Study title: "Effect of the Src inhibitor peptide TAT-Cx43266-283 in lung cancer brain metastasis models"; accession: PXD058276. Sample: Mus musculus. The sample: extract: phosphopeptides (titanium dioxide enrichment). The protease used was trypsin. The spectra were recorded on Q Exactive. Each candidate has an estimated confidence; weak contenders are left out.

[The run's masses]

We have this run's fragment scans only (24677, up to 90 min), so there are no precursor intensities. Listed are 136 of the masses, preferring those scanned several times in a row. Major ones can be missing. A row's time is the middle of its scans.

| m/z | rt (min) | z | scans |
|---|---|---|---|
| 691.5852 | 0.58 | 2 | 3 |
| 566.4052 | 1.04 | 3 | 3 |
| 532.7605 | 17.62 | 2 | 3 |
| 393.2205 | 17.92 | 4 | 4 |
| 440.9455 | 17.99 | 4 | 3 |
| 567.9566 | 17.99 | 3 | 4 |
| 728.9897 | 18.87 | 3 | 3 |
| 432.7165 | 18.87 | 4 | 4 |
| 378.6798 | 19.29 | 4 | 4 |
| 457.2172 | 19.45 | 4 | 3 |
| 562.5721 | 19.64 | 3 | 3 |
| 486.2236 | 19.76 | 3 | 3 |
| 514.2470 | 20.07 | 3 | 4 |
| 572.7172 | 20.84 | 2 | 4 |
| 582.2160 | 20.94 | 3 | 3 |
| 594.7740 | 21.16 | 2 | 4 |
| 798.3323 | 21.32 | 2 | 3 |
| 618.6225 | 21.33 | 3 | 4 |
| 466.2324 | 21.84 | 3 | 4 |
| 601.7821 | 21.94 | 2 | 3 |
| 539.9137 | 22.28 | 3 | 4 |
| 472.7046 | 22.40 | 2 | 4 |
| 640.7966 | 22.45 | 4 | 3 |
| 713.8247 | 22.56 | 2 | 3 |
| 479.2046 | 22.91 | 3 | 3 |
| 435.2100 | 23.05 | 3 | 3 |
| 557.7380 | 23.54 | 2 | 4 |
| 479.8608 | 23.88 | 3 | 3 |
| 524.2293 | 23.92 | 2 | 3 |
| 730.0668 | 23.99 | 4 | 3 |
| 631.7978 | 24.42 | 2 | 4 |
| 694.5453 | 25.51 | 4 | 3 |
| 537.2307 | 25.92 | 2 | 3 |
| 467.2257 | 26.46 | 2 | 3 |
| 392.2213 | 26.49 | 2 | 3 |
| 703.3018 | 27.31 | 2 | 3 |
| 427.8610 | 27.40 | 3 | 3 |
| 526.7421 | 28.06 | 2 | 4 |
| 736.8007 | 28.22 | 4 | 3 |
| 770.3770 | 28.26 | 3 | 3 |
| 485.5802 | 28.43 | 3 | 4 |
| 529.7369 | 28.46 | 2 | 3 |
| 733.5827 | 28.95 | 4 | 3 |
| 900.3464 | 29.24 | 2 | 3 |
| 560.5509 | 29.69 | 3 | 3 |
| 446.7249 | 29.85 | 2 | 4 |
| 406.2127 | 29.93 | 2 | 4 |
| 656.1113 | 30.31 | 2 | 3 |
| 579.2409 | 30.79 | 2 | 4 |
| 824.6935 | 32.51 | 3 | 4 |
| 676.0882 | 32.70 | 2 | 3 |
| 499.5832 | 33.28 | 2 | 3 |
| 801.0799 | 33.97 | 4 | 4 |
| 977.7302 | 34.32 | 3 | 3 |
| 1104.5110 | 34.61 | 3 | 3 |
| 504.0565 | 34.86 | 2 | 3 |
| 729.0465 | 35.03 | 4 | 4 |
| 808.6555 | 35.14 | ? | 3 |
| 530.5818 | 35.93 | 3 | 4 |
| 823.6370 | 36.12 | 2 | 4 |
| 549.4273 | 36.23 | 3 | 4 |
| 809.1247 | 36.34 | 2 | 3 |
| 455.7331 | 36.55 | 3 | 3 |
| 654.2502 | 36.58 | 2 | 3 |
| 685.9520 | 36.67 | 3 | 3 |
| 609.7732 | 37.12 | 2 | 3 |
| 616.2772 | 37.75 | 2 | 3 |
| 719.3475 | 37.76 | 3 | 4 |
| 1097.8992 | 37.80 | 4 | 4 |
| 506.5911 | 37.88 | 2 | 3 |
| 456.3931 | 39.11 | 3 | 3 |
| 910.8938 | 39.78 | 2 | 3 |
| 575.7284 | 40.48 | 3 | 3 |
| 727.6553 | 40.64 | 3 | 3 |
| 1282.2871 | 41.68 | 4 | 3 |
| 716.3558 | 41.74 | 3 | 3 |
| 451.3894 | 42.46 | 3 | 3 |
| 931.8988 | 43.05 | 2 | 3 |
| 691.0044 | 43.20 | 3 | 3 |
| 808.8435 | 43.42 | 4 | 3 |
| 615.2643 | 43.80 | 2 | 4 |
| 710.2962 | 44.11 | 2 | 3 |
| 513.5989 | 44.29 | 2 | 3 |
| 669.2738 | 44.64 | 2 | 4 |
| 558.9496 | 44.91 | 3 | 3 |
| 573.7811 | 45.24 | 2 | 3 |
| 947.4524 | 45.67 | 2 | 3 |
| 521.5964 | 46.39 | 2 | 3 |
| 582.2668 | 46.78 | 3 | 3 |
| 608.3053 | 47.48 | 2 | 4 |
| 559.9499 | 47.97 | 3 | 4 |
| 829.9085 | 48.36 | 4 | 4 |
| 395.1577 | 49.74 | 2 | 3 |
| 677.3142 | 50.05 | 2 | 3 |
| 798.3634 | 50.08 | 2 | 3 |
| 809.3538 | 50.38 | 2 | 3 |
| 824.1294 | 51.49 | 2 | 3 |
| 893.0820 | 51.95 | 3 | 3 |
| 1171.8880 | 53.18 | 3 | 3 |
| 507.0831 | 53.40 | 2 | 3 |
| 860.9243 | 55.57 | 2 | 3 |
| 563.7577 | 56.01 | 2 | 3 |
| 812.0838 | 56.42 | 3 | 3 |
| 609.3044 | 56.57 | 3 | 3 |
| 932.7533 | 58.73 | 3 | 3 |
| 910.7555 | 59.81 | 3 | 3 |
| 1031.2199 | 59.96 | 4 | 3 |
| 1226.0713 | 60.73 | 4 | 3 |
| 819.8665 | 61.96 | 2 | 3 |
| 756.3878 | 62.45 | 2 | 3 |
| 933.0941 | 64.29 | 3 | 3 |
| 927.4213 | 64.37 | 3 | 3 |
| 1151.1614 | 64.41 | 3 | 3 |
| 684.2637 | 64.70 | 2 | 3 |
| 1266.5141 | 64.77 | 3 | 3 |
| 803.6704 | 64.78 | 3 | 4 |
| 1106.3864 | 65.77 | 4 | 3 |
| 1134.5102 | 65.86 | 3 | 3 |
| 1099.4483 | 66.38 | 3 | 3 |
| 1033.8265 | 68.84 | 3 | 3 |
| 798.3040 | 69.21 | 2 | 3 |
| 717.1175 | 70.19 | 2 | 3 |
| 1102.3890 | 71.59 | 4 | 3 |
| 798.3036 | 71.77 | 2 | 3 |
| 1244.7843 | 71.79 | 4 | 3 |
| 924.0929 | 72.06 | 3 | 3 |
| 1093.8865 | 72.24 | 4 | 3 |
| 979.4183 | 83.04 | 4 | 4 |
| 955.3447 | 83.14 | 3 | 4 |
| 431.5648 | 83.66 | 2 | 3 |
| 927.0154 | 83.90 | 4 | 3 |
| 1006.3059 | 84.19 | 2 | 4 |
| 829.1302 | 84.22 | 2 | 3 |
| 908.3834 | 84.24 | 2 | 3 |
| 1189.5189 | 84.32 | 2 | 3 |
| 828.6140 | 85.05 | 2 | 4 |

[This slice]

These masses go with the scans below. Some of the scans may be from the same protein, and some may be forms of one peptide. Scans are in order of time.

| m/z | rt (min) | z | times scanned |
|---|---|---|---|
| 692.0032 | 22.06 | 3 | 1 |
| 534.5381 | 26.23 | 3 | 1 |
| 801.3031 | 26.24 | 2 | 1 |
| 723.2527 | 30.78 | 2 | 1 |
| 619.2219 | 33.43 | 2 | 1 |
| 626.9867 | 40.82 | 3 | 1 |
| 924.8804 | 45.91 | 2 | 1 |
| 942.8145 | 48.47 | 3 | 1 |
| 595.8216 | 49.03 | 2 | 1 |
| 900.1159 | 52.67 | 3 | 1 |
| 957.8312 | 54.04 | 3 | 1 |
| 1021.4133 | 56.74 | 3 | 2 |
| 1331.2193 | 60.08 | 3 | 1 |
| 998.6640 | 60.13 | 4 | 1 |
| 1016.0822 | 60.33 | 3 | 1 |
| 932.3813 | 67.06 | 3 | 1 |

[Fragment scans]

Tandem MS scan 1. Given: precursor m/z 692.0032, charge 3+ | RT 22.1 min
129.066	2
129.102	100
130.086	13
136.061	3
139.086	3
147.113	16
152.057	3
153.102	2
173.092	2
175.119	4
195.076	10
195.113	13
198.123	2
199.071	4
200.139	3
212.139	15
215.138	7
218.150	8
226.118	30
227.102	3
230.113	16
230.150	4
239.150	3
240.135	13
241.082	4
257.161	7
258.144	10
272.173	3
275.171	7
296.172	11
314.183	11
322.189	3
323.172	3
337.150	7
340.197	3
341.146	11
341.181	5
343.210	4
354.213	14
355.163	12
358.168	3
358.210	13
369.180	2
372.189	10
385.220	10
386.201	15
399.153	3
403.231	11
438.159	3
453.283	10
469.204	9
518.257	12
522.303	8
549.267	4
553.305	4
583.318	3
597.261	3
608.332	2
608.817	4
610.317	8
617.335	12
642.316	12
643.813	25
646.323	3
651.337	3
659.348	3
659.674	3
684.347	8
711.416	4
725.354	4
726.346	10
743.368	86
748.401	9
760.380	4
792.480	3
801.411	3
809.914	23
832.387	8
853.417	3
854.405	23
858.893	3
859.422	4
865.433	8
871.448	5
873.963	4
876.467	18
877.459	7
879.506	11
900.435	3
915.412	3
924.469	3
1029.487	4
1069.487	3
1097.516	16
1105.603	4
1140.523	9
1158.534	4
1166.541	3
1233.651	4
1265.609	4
ID: KTQPQKVS[Phospho]PEQPQDQQK
Posterior probability: 99%
From: Protein piccolo (Pclo, Q9QYX7)
Assigned peaks: 129.102: y1-H2O; 130.086: y1-NH3; 147.113: y1; 198.123: int QP-CO; 212.139: b2-H2O; 226.118: int QP; 227.102: int PE; 230.113: int TQ; 230.150: b2; 257.161: y2-H2O; 258.144: y2-NH3; 275.171: y2; 337.150: int PEQ-H2O; 340.197: b3-H2O; 341.146: int PQD; 341.181: b3-NH3; 354.213: int PQK; 355.163: int PEQ; 358.210: b3; 372.189: y6++; 385.220: y3-H2O; 386.201: y3-NH3; 403.231: y3; 453.283: int PQKV; 469.204: int QPQD; 518.257: y4; 549.267: y9++; 553.305: b10-H3PO4++; 583.318: b5; 597.261: int PQDQQ; 617.335: b11-H3PO4++; 646.323: y5; 659.348: precursor-H3PO4+++; 711.416: b6; 725.354: y6-H2O; 726.346: y6-NH3; 743.368: y6; 792.480: b7-H2O; 809.914: y14-H3PO4++; 853.417: y7-H2O; 854.405: y7-NH3; 858.893: y14++; 879.506: b8-H3PO4; 900.435: b15++; 924.469: y16-H3PO4++; 1097.516: y9; 1105.603: b10-H3PO4; 1166.541: y10-H3PO4; 1233.651: b11-H3PO4; 1265.609: y11-H3PO4

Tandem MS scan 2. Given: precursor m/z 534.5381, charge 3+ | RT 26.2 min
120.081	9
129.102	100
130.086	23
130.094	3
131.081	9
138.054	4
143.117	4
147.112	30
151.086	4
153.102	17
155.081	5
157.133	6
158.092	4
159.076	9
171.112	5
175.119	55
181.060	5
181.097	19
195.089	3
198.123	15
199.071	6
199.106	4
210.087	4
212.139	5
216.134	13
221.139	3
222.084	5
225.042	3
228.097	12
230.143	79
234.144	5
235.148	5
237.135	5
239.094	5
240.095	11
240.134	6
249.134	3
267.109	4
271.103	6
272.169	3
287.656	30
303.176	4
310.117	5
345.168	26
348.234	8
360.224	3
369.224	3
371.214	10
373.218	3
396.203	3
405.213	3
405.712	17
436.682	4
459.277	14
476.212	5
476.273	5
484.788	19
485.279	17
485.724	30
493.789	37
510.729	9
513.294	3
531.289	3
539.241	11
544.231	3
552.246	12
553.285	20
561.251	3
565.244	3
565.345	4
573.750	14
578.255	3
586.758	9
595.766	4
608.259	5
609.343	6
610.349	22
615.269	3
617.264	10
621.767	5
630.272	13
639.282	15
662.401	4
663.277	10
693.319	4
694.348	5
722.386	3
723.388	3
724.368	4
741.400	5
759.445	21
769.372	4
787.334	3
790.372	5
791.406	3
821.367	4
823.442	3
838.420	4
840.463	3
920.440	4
ID: KSS[Phospho]TS[Phospho]FDDDAGRR
Posterior probability: 80%
Alternatives: KS[Phospho]STS[Phospho]FDDDAGRR - 10%; KSS[Phospho]T[Phospho]SFDDDAGRR - 5%
The fragments leave the site open.
From: Protein piccolo (Pclo, Q9QYX7)
Assigned peaks for the first candidate: 120.081: imm. F; 158.092: y1-NH3; 175.119: y1; 198.123: b2-H2O; 199.106: b2-NH3; 216.134: b2; 230.143: y4++; 287.656: y5++; 345.168: y6++; 371.214: y3-NH3; 459.277: y4; 476.212: y8++; 510.729: y9-H3PO4++; 561.251: y10-H3PO4++; 787.334: y7-NH3

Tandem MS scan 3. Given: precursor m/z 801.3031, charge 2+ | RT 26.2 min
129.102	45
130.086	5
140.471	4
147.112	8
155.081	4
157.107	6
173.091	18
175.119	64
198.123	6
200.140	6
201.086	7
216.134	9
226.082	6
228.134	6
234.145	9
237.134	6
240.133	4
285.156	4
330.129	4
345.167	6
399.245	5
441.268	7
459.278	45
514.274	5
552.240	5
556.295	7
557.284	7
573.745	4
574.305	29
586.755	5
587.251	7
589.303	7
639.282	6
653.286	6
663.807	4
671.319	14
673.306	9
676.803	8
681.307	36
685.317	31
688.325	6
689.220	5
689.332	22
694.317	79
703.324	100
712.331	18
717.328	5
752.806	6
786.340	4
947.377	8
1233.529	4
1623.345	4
ID: KSS[Phospho]TS[Phospho]FDDDAGRR
Posterior probability: 55%
Alternatives: KSS[Phospho]T[Phospho]SFDDDAGRR - 25%; KSST[Phospho]S[Phospho]FDDDAGRR - 10%
The fragments leave the site open.
From: Protein piccolo (Pclo, Q9QYX7)
Assigned peaks for the first candidate: 157.107: y1-H2O; 175.119: y1; 198.123: b2-H2O; 216.134: b2; 285.156: b3-H3PO4; 345.167: y6++; 441.268: y4-H2O; 459.278: y4; 556.295: y5-H2O; 557.284: y5-NH3; 574.305: y5; 671.319: y6-H2O; 689.332: y6; 786.340: y7-H2O

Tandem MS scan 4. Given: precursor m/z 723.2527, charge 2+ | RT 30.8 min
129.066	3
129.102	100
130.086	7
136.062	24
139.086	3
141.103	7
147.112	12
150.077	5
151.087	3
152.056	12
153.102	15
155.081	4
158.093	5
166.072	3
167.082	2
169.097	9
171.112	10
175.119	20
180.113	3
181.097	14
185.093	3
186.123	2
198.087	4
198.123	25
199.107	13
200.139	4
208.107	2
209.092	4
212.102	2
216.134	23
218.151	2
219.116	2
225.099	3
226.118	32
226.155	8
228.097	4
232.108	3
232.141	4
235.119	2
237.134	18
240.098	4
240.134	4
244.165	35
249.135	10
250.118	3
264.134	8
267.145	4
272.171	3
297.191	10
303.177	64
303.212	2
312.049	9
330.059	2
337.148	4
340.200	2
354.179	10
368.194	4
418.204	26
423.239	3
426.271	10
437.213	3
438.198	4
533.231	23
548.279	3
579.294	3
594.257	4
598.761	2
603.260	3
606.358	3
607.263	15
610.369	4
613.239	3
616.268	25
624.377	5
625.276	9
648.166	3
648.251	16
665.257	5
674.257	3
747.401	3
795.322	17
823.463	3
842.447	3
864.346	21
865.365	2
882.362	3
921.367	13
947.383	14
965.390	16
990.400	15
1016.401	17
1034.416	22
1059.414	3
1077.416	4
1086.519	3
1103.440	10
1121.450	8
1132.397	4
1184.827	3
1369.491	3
ID: KSS[Phospho]TS[Phospho]FDDDAGR
Posterior probability: 75%
Alternatives: KSS[Phospho]T[Phospho]SFDDDAGR - 15%
The fragments leave the site open.
From: Protein piccolo (Pclo, Q9QYX7)
Assigned peaks for the first candidate: 158.093: y1-NH3; 175.119: y1; 198.123: b2-H2O; 199.107: b2-NH3; 216.134: b2; 232.141: y2; 303.177: y3; 418.204: y4; 533.231: y5; 648.251: y6; 674.257: precursor-H3PO4++; 795.322: y7; 864.346: y8-H3PO4; 965.390: y9-H3PO4; 1132.397: y10-H3PO4

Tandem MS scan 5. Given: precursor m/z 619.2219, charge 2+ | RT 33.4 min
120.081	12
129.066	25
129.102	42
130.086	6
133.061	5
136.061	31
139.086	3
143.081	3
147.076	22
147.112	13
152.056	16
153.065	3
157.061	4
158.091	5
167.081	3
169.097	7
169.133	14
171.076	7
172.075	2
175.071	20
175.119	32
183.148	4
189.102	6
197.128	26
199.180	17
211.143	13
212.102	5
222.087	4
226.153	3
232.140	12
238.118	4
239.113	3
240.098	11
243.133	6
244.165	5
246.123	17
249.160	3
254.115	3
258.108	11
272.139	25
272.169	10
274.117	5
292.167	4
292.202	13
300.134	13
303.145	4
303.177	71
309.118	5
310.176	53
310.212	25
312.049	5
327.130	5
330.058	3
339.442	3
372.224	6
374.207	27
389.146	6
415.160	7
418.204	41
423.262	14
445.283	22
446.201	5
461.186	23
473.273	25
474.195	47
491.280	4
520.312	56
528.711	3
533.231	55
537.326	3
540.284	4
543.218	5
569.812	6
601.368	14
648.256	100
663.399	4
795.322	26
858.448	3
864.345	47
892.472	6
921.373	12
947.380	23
ID: SSTS[Phospho]FDDDAGR
Posterior probability: 95%
From: Protein piccolo (Pclo, Q9QYX7)
Assigned peaks: 120.081: imm. F; 147.076: a2; 157.061: b2-H2O; 158.091: y1-NH3; 175.071: b2; 175.119: y1; 232.140: y2; 258.108: b3-H2O; 303.177: y3; 418.204: y4; 533.231: y5; 648.256: y6; 795.322: y7; 864.345: y8-H3PO4

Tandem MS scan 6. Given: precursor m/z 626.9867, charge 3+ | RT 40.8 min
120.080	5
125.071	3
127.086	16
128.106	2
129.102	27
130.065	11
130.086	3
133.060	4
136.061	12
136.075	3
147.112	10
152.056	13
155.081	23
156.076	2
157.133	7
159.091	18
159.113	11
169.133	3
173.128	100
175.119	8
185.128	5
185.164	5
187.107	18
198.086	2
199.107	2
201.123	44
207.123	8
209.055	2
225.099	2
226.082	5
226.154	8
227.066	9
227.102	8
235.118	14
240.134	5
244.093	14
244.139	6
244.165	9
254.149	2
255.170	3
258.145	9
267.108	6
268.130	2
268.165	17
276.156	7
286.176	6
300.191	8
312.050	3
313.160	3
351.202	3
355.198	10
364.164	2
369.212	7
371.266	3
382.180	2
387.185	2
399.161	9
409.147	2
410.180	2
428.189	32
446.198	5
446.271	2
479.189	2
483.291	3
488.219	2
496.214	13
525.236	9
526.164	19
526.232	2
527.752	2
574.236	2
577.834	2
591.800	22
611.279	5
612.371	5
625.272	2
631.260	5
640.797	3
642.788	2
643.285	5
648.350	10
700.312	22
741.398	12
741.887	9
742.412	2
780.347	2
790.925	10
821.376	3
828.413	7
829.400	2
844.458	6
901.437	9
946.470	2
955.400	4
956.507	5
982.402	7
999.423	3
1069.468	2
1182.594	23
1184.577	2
ID: SLVSVLPEKKPS[Phospho]EEEK
Posterior probability: 99%
From: Protein piccolo (Pclo, Q9QYX7)
Assigned peaks: 129.102: y1-H2O; 130.086: y1-NH3; 147.112: y1; 173.128: a2; 201.123: b2; 258.145: y2-H2O; 268.165: int VSV-H2O; 276.156: y2; 286.176: int VSV; 300.191: b3; 355.198: int PEK; 369.212: b4-H2O; 387.185: y3-H2O; 483.291: int PEKK; 527.752: y8++; 591.800: y10-H3PO4++; 640.797: y10++; 648.350: y11-H3PO4++; 700.312: y6-H3PO4; 741.398: y13-H3PO4++; 790.925: y14-H3PO4++; 828.413: y7-H3PO4; 956.507: y8-H3PO4; 1182.594: y10-H3PO4

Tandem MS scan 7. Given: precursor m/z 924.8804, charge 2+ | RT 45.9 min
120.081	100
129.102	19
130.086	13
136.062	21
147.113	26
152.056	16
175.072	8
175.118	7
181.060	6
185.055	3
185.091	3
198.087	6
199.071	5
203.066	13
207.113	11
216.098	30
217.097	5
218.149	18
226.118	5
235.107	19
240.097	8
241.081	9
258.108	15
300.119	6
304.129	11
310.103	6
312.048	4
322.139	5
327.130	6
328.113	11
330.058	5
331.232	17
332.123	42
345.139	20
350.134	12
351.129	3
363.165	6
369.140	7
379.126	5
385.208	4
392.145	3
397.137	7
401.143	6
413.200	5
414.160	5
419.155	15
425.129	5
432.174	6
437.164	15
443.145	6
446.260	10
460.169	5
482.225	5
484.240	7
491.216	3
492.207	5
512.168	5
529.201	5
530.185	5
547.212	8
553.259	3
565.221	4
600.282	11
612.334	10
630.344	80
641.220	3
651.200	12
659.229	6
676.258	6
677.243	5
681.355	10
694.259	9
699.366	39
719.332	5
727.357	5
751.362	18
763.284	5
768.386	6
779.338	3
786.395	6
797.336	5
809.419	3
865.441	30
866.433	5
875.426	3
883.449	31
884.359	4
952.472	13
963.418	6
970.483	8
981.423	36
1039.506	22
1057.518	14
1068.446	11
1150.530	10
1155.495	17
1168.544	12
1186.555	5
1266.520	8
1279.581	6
ID: DSFSQESSPSS[Phospho]PSDLAK
Posterior probability: 98%
From: Protein piccolo (Pclo, Q9QYX7)
Assigned peaks: 120.081: imm. F; 129.102: y1-H2O; 130.086: y1-NH3; 147.113: y1; 175.072: a2; 185.055: b2-H2O; 185.091: int SP; 198.087: int SQ-H2O; 203.066: b2; 207.113: int SF-CO; 216.098: int SQ; 217.097: int SF-H2O; 218.149: y2; 235.107: int SF; 240.097: int QE-H2O; 258.108: int QE; 300.119: int PSD; 322.139: a3; 327.130: int SQE-H2O; 331.232: y3; 332.123: b3-H2O; 345.139: int SQE; 350.134: b3; 363.165: int FSQ; 413.200: int PSDL; 419.155: b4-H2O; 437.164: b4; 446.260: y4; 484.240: int PSDLA; 491.216: y9++; 492.207: int FSQE; 547.212: b5-H2O; 565.221: b5; 612.334: y6-H2O; 630.344: y6; 651.200: int PSS[Phospho]PSD; 676.258: b6-H2O; 677.243: b6-NH3; 694.259: b6; 699.366: y7-H3PO4; 763.284: b7-H2O; 779.338: y7-H2O; 786.395: y8-H3PO4; 797.336: y7; 883.449: y9-H3PO4; 884.359: y8; 963.418: y9-H2O; 970.483: y10-H3PO4; 981.423: y9; 1057.518: y11-H3PO4; 1068.446: y10; 1155.495: y11; 1186.555: y12-H3PO4; 1266.520: y12-H2O

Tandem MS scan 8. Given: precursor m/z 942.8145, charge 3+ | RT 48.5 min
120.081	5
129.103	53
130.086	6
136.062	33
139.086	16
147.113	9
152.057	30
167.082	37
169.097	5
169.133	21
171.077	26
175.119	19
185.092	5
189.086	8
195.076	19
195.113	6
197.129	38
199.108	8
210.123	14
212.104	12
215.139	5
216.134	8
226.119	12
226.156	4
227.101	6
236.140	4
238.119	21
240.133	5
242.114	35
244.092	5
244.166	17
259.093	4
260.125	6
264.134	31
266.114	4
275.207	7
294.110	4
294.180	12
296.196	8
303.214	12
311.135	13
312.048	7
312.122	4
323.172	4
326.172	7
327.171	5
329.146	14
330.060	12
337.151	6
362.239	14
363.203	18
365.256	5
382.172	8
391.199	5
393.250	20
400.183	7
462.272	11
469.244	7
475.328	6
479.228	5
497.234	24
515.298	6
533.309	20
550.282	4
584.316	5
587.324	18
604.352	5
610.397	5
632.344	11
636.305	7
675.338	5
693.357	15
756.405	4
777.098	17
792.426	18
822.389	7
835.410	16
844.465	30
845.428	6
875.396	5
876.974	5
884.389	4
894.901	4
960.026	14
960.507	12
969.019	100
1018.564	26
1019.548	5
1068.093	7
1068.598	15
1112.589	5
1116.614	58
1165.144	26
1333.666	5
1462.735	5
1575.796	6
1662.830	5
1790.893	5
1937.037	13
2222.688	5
ID: TSAAS[Phospho]PPVVPSAEQPRPIVEEELSKK
Posterior probability: 90%
From: Protein phosphatase inhibitor 2 (Ppp1r2, Q9DCL8)
Assigned peaks: 129.103: y1-H2O; 130.086: y1-NH3; 147.113: y1; 171.077: b2-H2O; 189.086: b2; 242.114: b3-H2O; 260.125: b3; 275.207: y2; 294.180: int PPV; 296.196: int PVV; 311.135: int AEQ-H2O; 329.146: int AEQ; 362.239: y3; 393.250: int PPVV; 400.183: b5-H3PO4; 475.328: y4; 497.234: b6-H3PO4; 693.357: b8-H3PO4; 792.426: b9-H3PO4; 845.428: y7-NH3; 876.974: y15++; 960.026: y17-H2O++; 960.507: y17-NH3++; 969.019: y17++; 1018.564: y18++; 1068.093: y19++; 1068.598: y19++ isotope; 1116.614: y20++; 1165.144: y21++; 1937.037: y17

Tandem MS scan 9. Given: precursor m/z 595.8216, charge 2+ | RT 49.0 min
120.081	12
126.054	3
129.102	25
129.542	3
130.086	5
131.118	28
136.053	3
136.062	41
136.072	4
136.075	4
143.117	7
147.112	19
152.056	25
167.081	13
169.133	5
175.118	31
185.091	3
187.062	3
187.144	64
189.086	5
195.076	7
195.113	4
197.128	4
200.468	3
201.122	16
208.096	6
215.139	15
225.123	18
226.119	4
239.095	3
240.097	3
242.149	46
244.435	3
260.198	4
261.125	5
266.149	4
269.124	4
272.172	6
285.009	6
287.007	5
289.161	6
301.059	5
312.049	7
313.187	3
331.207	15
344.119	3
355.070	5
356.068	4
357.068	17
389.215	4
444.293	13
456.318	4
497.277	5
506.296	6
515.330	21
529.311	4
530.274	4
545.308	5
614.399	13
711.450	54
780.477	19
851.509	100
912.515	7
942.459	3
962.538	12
ID: LQAS[Phospho]PVALGVR
Posterior probability: 90%
From: Activator of 90 kDa heat shock protein ATPase homolog 2 (Ahsa2, Q8N9S3)
Assigned peaks: 169.133: int PV-CO; 175.118: y1; 197.128: int PV; 225.123: b2-NH3; 242.149: b2; 313.187: b3; 331.207: y3; 444.293: y4; 515.330: y5; 530.274: y10-H2O++; 614.399: y6; 711.450: y7; 780.477: y8-H3PO4; 851.509: y9-H3PO4

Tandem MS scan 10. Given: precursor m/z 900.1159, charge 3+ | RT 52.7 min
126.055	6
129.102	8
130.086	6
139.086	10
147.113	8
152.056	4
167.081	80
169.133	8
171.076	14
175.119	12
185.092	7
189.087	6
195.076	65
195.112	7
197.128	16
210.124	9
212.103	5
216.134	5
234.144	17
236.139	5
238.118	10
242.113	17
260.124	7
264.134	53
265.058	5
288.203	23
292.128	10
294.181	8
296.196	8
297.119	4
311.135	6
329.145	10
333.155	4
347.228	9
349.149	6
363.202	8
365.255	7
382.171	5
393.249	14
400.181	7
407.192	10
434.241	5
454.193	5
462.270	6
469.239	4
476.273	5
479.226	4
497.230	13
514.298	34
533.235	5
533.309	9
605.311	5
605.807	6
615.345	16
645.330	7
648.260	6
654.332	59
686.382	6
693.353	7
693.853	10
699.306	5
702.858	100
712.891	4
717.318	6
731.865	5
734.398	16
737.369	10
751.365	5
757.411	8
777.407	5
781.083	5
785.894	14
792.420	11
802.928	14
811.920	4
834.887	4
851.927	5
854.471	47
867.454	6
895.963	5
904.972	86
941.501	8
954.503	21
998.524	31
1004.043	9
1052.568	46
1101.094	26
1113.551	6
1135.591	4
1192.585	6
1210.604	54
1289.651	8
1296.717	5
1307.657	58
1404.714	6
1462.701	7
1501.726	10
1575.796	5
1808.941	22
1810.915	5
Compared with scan 8, the neutral mass is about 128.10 Da lighter. Shared peaks include that scan's b2, b3 and y1. Moved by the same mass, divided by the ion's charge: scan 8's y3 to 234.144 (y2 here), y4 to 347.228 (y3 here), y17 to 1808.941 (y16 here), y17++ to 904.972 (y16++ here), y18++ to 954.503 (y17++ here).
ID: TSAAS[Phospho]PPVVPSAEQPRPIVEEELSK
Posterior probability: 98%
From: Protein phosphatase inhibitor 2 (Ppp1r2, Q9DCL8)
Assigned peaks: 129.102: y1-H2O; 130.086: y1-NH3; 147.113: y1; 171.076: b2-H2O; 189.087: b2; 216.134: y2-H2O; 234.144: y2; 242.113: b3-H2O; 260.124: b3; 294.181: int PPV; 296.196: int PVV; 311.135: int AEQ-H2O; 329.145: int AEQ; 347.228: y3; 393.249: int PPVV; 400.181: b5-H3PO4; 476.273: y4; 605.311: y5; 693.353: b8-H3PO4; 712.891: y12++; 777.407: y13++; 792.420: b9-H3PO4; 867.454: precursor-H3PO4+++; 895.963: y16-H2O++; 904.972: y16++; 954.503: y17++; 998.524: b20-H3PO4++; 1004.043: y18++; 1052.568: y19++; 1101.094: y20++; 1296.717: y11; 1808.941: y16

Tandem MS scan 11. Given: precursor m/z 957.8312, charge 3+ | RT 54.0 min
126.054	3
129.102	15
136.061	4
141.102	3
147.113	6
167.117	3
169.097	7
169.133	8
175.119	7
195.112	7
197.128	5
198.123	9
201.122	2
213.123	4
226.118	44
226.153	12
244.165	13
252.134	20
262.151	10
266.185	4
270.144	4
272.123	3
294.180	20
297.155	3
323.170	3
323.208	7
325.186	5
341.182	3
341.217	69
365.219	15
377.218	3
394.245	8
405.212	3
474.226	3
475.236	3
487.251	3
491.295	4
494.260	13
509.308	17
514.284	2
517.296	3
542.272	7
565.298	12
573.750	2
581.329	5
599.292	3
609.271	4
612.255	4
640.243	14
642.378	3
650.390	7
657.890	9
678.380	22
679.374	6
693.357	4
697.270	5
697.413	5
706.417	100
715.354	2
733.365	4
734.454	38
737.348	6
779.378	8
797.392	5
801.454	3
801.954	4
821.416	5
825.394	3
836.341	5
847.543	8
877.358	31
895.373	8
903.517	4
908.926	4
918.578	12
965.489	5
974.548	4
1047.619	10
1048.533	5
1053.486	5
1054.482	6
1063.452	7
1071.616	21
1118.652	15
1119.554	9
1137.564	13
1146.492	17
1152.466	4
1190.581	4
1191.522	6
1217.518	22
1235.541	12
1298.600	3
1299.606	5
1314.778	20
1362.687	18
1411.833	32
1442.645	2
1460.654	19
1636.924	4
ID: [Gln->pyro-Glu]-QPT[Phospho]LHGPTPATAPQPPVAEALPKPAPPK
Posterior probability: 98%
From: Protein piccolo (Pclo, Q9QYX7)
Assigned peaks: 129.102: y1-H2O; 141.102: int PA-CO; 147.113: y1; 167.117: int PP-CO; 169.097: int PA; 169.133: int PV-CO; 195.112: int PP; 197.128: int PV; 198.123: int PQ-CO; 226.118: int PQ; 226.153: y2-H2O; 244.165: y2; 252.134: int TPA-H2O; 270.144: int TPA; 272.123: int AEA; 294.180: int PPV; 297.155: int APQ; 323.170: int PQP; 323.208: y3-H2O; 341.182: int PATA; 341.217: y3; 365.219: int PPVA; 394.245: y4-H2O; 405.212: b4-H3PO4; 491.295: int PKPAP; 494.260: int PPVAE; 509.308: y5; 542.272: b5-H3PO4; 565.298: int PPVAEA; 573.750: b11-H2O++; 581.329: int PVAEAL; 599.292: b6-H3PO4; 609.271: b12-H2O++; 612.255: a5; 640.243: b5; 657.890: y13++; 697.270: b6; 697.413: y14-H2O++; 706.417: y14++; 734.454: y7; 797.392: b8-H3PO4; 847.543: y8; 877.358: b8-H2O; 895.373: b8; 918.578: y9; 965.489: b10-H3PO4; 1047.619: y10; 1063.452: b10; 1118.652: y11; 1137.564: b12-H3PO4; 1146.492: b11-H2O; 1217.518: b12-H2O; 1235.541: b12; 1314.778: y13; 1362.687: b14-H3PO4; 1411.833: y14; 1442.645: b14-H2O; 1460.654: b14; 1636.924: y16

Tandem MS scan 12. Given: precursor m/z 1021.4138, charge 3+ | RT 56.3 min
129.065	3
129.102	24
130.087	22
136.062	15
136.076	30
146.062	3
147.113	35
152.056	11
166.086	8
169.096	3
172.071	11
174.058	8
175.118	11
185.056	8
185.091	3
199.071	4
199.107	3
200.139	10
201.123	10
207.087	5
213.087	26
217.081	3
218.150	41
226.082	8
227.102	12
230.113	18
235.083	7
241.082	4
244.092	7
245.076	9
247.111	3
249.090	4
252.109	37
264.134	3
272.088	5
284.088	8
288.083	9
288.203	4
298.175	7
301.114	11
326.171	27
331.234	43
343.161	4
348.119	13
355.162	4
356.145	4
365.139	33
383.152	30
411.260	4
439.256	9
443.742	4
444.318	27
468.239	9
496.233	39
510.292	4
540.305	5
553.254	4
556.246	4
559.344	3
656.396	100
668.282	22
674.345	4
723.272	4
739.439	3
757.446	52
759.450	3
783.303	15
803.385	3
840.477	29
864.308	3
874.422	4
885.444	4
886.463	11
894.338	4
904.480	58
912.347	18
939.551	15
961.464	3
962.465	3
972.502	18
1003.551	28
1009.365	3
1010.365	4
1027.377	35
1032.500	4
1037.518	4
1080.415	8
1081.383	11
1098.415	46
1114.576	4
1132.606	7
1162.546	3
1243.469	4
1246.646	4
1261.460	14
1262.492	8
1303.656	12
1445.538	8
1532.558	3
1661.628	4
ID: HNMIGDDEDAYS[Phospho]DSEGNEVM[Oxidation]TPDILAK
Posterior probability: 65%
Alternatives: HNMIGDDEDAYSDS[Phospho]EGNEVM[Oxidation]TPDILAK - 30%
The fragments leave the site open.
From: Protein phosphatase inhibitor 2 (Ppp1r2, Q9DCL8)
Assigned peaks for the first candidate: 129.102: y1-H2O; 130.087: y1-NH3; 136.076: imm. Y; 147.113: y1; 172.071: int GN; 185.091: int PD-CO; 199.071: int SE-H2O; 199.107: int TP; 200.139: y2-H2O; 201.123: y2-NH3; 213.087: int PD; 217.081: int SE; 218.150: y2; 226.082: int NE-H2O; 235.083: b2-NH3; 244.092: int NE; 245.076: int DE; 247.111: int VM[Oxidation]; 249.090: int M[Oxidation]T; 252.109: b2; 288.083: int GDD; 301.114: int EGN; 326.171: int PDI; 331.234: y3; 343.161: int NEV; 365.139: b3-H2O; 383.152: b3; 439.256: int PDIL; 443.742: y8-H2O++; 444.318: y4; 468.239: a4; 496.233: b4; 510.292: int PDILA; 553.254: b5; 559.344: y5; 656.396: y6; 668.282: b6; 723.272: b13-H3PO4++; 739.439: y7-H2O; 757.446: y7; 783.303: b7; 840.477: y8-CH4SO; 886.463: y8-H2O; 894.338: b8-H2O; 904.480: y8; 912.347: b8; 939.551: y9-CH4SO; 1003.551: y9; 1009.365: b9-H2O; 1027.377: b9; 1081.383: b10-NH3; 1098.415: b10; 1114.576: y10-H2O; 1243.469: b11-H2O; 1303.656: y12; 1445.538: b13-H3PO4; 1532.558: b14-H3PO4

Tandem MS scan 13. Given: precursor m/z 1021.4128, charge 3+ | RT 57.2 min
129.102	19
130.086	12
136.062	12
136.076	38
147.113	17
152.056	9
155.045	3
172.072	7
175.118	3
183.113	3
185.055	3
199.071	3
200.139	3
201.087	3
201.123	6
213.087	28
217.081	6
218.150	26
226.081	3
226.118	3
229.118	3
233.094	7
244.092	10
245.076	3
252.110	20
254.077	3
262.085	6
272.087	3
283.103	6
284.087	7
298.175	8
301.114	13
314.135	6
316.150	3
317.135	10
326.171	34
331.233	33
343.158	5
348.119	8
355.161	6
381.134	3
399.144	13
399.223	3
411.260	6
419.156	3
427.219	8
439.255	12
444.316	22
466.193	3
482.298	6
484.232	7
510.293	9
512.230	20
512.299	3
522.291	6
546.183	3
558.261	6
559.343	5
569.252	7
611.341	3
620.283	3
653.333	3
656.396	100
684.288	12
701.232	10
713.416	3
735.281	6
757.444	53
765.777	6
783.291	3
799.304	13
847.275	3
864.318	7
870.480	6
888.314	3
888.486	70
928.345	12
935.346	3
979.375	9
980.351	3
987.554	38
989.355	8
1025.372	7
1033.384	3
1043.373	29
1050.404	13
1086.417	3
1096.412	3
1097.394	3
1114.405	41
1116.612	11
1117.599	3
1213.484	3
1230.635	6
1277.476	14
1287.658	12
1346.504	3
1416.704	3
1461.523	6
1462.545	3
ID: HNM[Oxidation]IGDDEDAYS[Phospho]DSEGNEVMTPDILAK
Posterior probability: 50%
Alternatives: HNM[Oxidation]IGDDEDAYSDS[Phospho]EGNEVMTPDILAK - 45%
The fragments leave the site open.
From: Protein phosphatase inhibitor 2 (Ppp1r2, Q9DCL8)
Assigned peaks for the first candidate: 129.102: y1-H2O; 130.086: y1-NH3; 136.076: imm. Y; 147.113: y1; 172.072: int GN; 199.071: int SE-H2O; 200.139: y2-H2O; 201.123: y2-NH3; 213.087: int PD; 217.081: int SE; 218.150: y2; 226.081: int NE-H2O; 229.118: int EV; 233.094: int MT; 244.092: int NE; 245.076: int DE; 252.110: b2; 262.085: int NM[Oxidation]; 283.103: int EGN-H2O; 301.114: int EGN; 314.135: int TPD; 326.171: int PDI; 331.233: y3; 343.158: int NEV; 381.134: b3-H2O; 399.144: b3; 427.219: int TPDI; 439.255: int PDIL; 444.316: y4; 484.232: a4; 510.293: int PDILA; 512.230: b4; 559.343: y5; 569.252: b5; 656.396: y6; 757.444: y7; 799.304: b7; 870.480: y8-H2O; 888.486: y8; 928.345: b8; 979.375: b9-CH4SO; 987.554: y9; 989.355: b18-H3PO4++; 1043.373: b9; 1086.417: a10; 1114.405: b10; 1230.635: y11; 1277.476: b11; 1287.658: y12; 1346.504: b12-H3PO4; 1416.704: y13; 1461.523: b13-H3PO4

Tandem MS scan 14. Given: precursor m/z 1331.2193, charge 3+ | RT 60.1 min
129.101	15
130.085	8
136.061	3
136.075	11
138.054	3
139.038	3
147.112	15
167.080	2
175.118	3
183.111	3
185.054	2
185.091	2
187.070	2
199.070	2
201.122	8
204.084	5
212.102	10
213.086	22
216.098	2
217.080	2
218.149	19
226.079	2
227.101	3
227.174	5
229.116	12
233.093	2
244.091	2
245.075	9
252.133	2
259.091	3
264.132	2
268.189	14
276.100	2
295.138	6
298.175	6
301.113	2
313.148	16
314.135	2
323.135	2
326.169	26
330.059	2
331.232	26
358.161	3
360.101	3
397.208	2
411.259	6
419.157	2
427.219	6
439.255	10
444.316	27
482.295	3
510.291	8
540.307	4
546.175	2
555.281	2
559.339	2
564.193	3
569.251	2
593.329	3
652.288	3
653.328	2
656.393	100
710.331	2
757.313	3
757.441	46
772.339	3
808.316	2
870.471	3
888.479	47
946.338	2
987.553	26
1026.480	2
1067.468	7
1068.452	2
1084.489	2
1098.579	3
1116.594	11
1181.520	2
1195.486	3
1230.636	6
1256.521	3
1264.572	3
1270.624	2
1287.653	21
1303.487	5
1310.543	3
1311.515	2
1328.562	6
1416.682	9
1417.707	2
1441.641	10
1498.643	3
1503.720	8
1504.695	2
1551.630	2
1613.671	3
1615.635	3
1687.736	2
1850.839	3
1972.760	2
ID: IDEPNTPYHNM[Oxidation]IGDDEDAYS[Phospho]DSEGNEVMTPDILAK
Posterior probability: 95%
From: Protein phosphatase inhibitor 2 (Ppp1r2, Q9DCL8)
Assigned peaks: 129.101: y1-H2O; 130.085: y1-NH3; 136.075: imm. Y; 147.112: y1; 185.091: int PD-CO; 187.070: int DA; 199.070: int SE-H2O; 201.122: a2; 212.102: int PN; 213.086: int PD; 216.098: int NT; 217.080: int SE; 218.149: y2; 226.079: int NE-H2O; 227.101: int EP; 227.174: int IL; 229.116: b2; 233.093: int MT; 244.091: int NE; 245.075: int DE; 295.138: int PNT-H2O; 301.113: int EGN; 313.148: int PNT; 314.135: int TPD; 326.169: int PDI; 331.232: y3; 358.161: b3; 360.101: int DDE; 427.219: int TPDI; 439.255: int PDIL; 444.316: y4; 510.291: int PDILA; 559.339: y5; 569.251: b5; 652.288: b6-H2O; 656.393: y6; 757.441: y7; 772.339: int PYHNM[Oxidation]I; 870.471: y8-H2O; 888.479: y8; 987.553: y9; 1067.468: b9; 1098.579: y10-H2O; 1116.594: y10; 1181.520: b10; 1230.636: y11; 1270.624: y12-NH3; 1287.653: y12; 1310.543: b11-H2O; 1311.515: b11-NH3; 1328.562: b11; 1416.682: y13; 1441.641: b12; 1498.643: b13; 1503.720: y14; 1613.671: b14; 1850.839: y17-H3PO4; 1972.760: b17

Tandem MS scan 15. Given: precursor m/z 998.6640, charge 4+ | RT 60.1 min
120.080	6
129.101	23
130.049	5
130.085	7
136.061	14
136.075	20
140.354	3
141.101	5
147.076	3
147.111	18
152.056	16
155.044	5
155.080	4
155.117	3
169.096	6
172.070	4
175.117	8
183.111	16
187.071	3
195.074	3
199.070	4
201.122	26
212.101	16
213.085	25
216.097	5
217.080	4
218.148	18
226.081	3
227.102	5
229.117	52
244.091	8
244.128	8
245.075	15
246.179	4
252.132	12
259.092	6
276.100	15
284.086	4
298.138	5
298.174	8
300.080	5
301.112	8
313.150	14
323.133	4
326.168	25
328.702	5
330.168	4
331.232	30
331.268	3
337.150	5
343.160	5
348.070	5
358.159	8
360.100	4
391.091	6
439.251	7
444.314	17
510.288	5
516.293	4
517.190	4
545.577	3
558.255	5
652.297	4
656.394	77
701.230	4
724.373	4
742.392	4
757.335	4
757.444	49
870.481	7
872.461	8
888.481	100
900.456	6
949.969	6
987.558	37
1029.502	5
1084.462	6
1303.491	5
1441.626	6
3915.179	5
ID: IDEPNTPYHNM[Oxidation]IGDDEDAYS[Phospho]DSEGNEVMTPDILAK
Posterior probability: 30%
Alternatives: IDEPNTPYHNM[Oxidation]IGDDEDAYSDS[Phospho]EGNEVMTPDILAK - 30%; IDEPNT[Phospho]PYHNM[Oxidation]IGDDEDAYSDSEGNEVMTPDILAK - 25%; something else - 15%
The fragments leave the site open.
From: Protein phosphatase inhibitor 2 (Ppp1r2, Q9DCL8)
Assigned peaks for the first candidate: 129.101: y1-H2O; 130.085: y1-NH3; 136.075: imm. Y; 147.111: y1; 172.070: int GN; 187.071: int DA; 199.070: int SE-H2O; 201.122: a2; 212.101: int PN; 213.085: int PD; 216.097: int NT; 217.080: int SE; 218.148: y2; 226.081: int NE-H2O; 227.102: int EP; 229.117: b2; 244.091: int NE; 245.075: int DE; 301.112: int EGN; 313.150: int PNT; 326.168: int PDI; 328.702: y6++; 330.168: a3; 331.232: y3; 343.160: int NEV; 358.159: b3; 360.100: int DDE; 439.251: int PDIL; 444.314: y4; 510.288: int PDILA; 652.297: b6-H2O; 656.394: y6; 757.444: y7; 870.481: y8-H2O; 888.481: y8; 987.558: y9; 1441.626: b12

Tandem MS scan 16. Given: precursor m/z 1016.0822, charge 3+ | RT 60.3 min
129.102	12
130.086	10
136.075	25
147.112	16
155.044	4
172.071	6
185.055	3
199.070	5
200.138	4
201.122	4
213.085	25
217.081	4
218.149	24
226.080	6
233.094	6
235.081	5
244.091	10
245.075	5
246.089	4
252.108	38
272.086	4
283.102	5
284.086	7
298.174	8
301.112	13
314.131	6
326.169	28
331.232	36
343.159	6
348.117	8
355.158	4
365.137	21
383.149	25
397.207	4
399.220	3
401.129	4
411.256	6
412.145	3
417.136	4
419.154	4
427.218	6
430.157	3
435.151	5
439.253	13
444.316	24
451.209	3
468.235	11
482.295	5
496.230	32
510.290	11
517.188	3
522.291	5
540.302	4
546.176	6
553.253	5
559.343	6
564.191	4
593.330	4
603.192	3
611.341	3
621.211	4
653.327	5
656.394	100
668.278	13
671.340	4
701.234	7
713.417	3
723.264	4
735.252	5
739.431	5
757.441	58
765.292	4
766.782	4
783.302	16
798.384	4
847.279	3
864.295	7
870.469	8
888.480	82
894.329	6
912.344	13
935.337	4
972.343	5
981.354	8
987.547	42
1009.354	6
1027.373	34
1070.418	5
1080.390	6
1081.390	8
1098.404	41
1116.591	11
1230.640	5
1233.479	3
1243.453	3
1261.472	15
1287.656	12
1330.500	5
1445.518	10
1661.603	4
Relative to scan 14, this peptide measures about 945.41 Da lighter. The peaks in common include that scan's y5, y6, y7, y8, y9, y10, y11 and y12. Moved by the same mass: scan 14's b11 to 383.149 (b3 here), b12 to 496.230 (b4 here).
ID: HNMIGDDEDAYS[Phospho]DSEGNEVMTPDILAK
Posterior probability: 70%
Alternatives: HNMIGDDEDAYSDS[Phospho]EGNEVMTPDILAK - 25%
The fragments leave the site open.
From: Protein phosphatase inhibitor 2 (Ppp1r2, Q9DCL8)
Assigned peaks for the first candidate: 129.102: y1-H2O; 130.086: y1-NH3; 136.075: imm. Y; 147.112: y1; 172.071: int GN; 199.070: int SE-H2O; 200.138: y2-H2O; 201.122: y2-NH3; 213.085: int PD; 217.081: int SE; 218.149: y2; 226.080: int NE-H2O; 233.094: int MT; 235.081: b2-NH3; 244.091: int NE; 245.075: int DE; 246.089: int NM; 252.108: b2; 283.102: int EGN-H2O; 301.112: int EGN; 314.131: int TPD; 326.169: int PDI; 331.232: y3; 343.159: int NEV; 365.137: b3-H2O; 383.149: b3; 427.218: int TPDI; 430.157: int EGNE; 439.253: int PDIL; 444.316: y4; 468.235: a4; 496.230: b4; 510.290: int PDILA; 553.253: b5; 559.343: y5; 656.394: y6; 668.278: b6; 723.264: b13-H3PO4++; 739.431: y7-H2O; 757.441: y7; 765.292: b7-H2O; 766.782: b14-H3PO4++; 783.302: b7; 870.469: y8-H2O; 888.480: y8; 894.329: b8-H2O; 912.344: b8; 981.354: b18-H3PO4++; 987.547: y9; 1009.354: b9-H2O; 1027.373: b9; 1070.418: a10; 1080.390: b10-H2O; 1081.390: b10-NH3; 1098.404: b10; 1116.591: y10; 1230.640: y11; 1233.479: a11; 1243.453: b11-H2O; 1261.472: b11; 1287.656: y12; 1330.500: b12-H3PO4; 1445.518: b13-H3PO4; 1661.603: b15-H3PO4

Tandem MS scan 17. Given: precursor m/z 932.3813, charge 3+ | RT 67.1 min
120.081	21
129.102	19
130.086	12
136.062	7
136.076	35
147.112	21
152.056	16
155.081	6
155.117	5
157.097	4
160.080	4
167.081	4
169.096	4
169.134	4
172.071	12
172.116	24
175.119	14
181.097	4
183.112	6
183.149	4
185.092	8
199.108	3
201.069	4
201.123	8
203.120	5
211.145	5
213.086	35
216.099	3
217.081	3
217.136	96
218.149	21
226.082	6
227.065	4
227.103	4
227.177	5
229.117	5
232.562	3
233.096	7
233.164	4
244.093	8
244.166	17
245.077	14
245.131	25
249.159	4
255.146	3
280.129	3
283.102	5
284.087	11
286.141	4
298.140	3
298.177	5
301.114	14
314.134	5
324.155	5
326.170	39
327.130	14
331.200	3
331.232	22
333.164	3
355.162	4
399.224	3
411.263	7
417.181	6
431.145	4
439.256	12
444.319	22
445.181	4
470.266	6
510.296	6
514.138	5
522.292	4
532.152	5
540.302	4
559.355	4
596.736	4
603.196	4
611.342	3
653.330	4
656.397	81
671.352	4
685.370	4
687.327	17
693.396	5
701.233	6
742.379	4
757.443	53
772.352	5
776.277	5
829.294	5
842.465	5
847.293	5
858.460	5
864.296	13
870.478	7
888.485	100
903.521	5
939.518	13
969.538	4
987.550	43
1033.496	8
Against scan 14, the neutral mass is about 1196.51 Da lighter. Shared peaks include that scan's y1, y2, y3, y4, y6, y7, y8 and y9. Moved by the same mass: scan 14's b12 to 245.131 (b2 here).
ID: MIGDDEDAYSDS[Phospho]EGNEVMTPDILAK
Posterior probability: 60%
Alternatives: MIGDDEDAYS[Phospho]DSEGNEVMTPDILAK - 30%; MIGDDEDAY[Phospho]SDSEGNEVMTPDILAK - 10%
The fragments leave the site open.
From: Protein phosphatase inhibitor 2 (Ppp1r2, Q9DCL8)
Assigned peaks for the first candidate: 129.102: y1-H2O; 130.086: y1-NH3; 136.076: imm. Y; 147.112: y1; 172.071: int GN; 181.097: int TP-H2O; 185.092: int PD-CO; 199.108: int TP; 201.123: y2-NH3; 213.086: int PD; 216.099: int NE-CO; 217.081: int DE-CO; 217.136: a2; 218.149: y2; 226.082: int NE-H2O; 227.065: int DE-H2O; 227.177: int IL; 229.117: int EV; 233.096: int MT; 244.093: int NE; 245.077: int DE; 245.131: b2; 283.102: int EGN-H2O; 286.141: int IGD; 301.114: int EGN; 314.134: int TPD; 326.170: int PDI; 331.232: y3; 417.181: b4; 439.256: int PDIL; 444.319: y4; 656.397: y6; 757.443: y7; 776.277: b7; 829.294: b8-H2O; 870.478: y8-H2O; 888.485: y8; 969.538: y9-H2O; 987.550: y9

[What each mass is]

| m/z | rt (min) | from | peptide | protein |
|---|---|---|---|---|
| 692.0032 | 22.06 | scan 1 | KTQPQKVS[Phospho]PEQPQDQQK | Pclo |
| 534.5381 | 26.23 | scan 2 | KSS[Phospho]TS[Phospho]FDDDAGRR (site uncertain) | Pclo |
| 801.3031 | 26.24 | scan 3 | KSS[Phospho]TS[Phospho]FDDDAGRR (site uncertain) | Pclo |
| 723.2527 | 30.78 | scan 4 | KSS[Phospho]TS[Phospho]FDDDAGR (site uncertain) | Pclo |
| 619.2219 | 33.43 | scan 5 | SSTS[Phospho]FDDDAGR | Pclo |
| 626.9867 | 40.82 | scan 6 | SLVSVLPEKKPS[Phospho]EEEK | Pclo |
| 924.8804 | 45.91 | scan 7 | DSFSQESSPSS[Phospho]PSDLAK | Pclo |
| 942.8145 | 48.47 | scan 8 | TSAAS[Phospho]PPVVPSAEQPRPIVEEELSKK | Ppp1r2 |
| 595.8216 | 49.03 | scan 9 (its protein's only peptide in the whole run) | LQAS[Phospho]PVALGVR | Ahsa2 (rests on one peptide) |
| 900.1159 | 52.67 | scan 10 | TSAAS[Phospho]PPVVPSAEQPRPIVEEELSK | Ppp1r2 |
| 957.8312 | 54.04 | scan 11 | [Gln->pyro-Glu]-QPT[Phospho]LHGPTPATAPQPPVAEALPKPAPPK | Pclo |
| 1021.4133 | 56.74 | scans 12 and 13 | HNMIGDDEDAYS[Phospho]DSEGNEVM[Oxidation]TPDILAK (site uncertain) | Ppp1r2 |
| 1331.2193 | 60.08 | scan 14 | IDEPNTPYHNM[Oxidation]IGDDEDAYS[Phospho]DSEGNEVMTPDILAK | Ppp1r2 |
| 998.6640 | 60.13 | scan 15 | IDEPNTPYHNM[Oxidation]IGDDEDAYS[Phospho]DSEGNEVMTPDILAK (site uncertain) | Ppp1r2 |
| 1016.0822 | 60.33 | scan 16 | HNMIGDDEDAYS[Phospho]DSEGNEVMTPDILAK (site uncertain) | Ppp1r2 |
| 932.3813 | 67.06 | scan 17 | MIGDDEDAYSDS[Phospho]EGNEVMTPDILAK (site uncertain) | Ppp1r2 |

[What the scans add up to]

- Scans 1, 2, 3, 4, 5, 6, 7 and 11: 7 peptides of Protein piccolo (Pclo, Q9QYX7). These scans cover residues 651-678, 1138-1153, 1331-1347, 1371-1387 and 1549-1561 of its 5068 residues.
- Scans 8, 10, 12, 13, 14, 15, 16 and 17: 5 peptides of Protein phosphatase inhibitor 2 (Ppp1r2, Q9DCL8). These scans cover residues 19-44 and 69-103 of its 206 residues.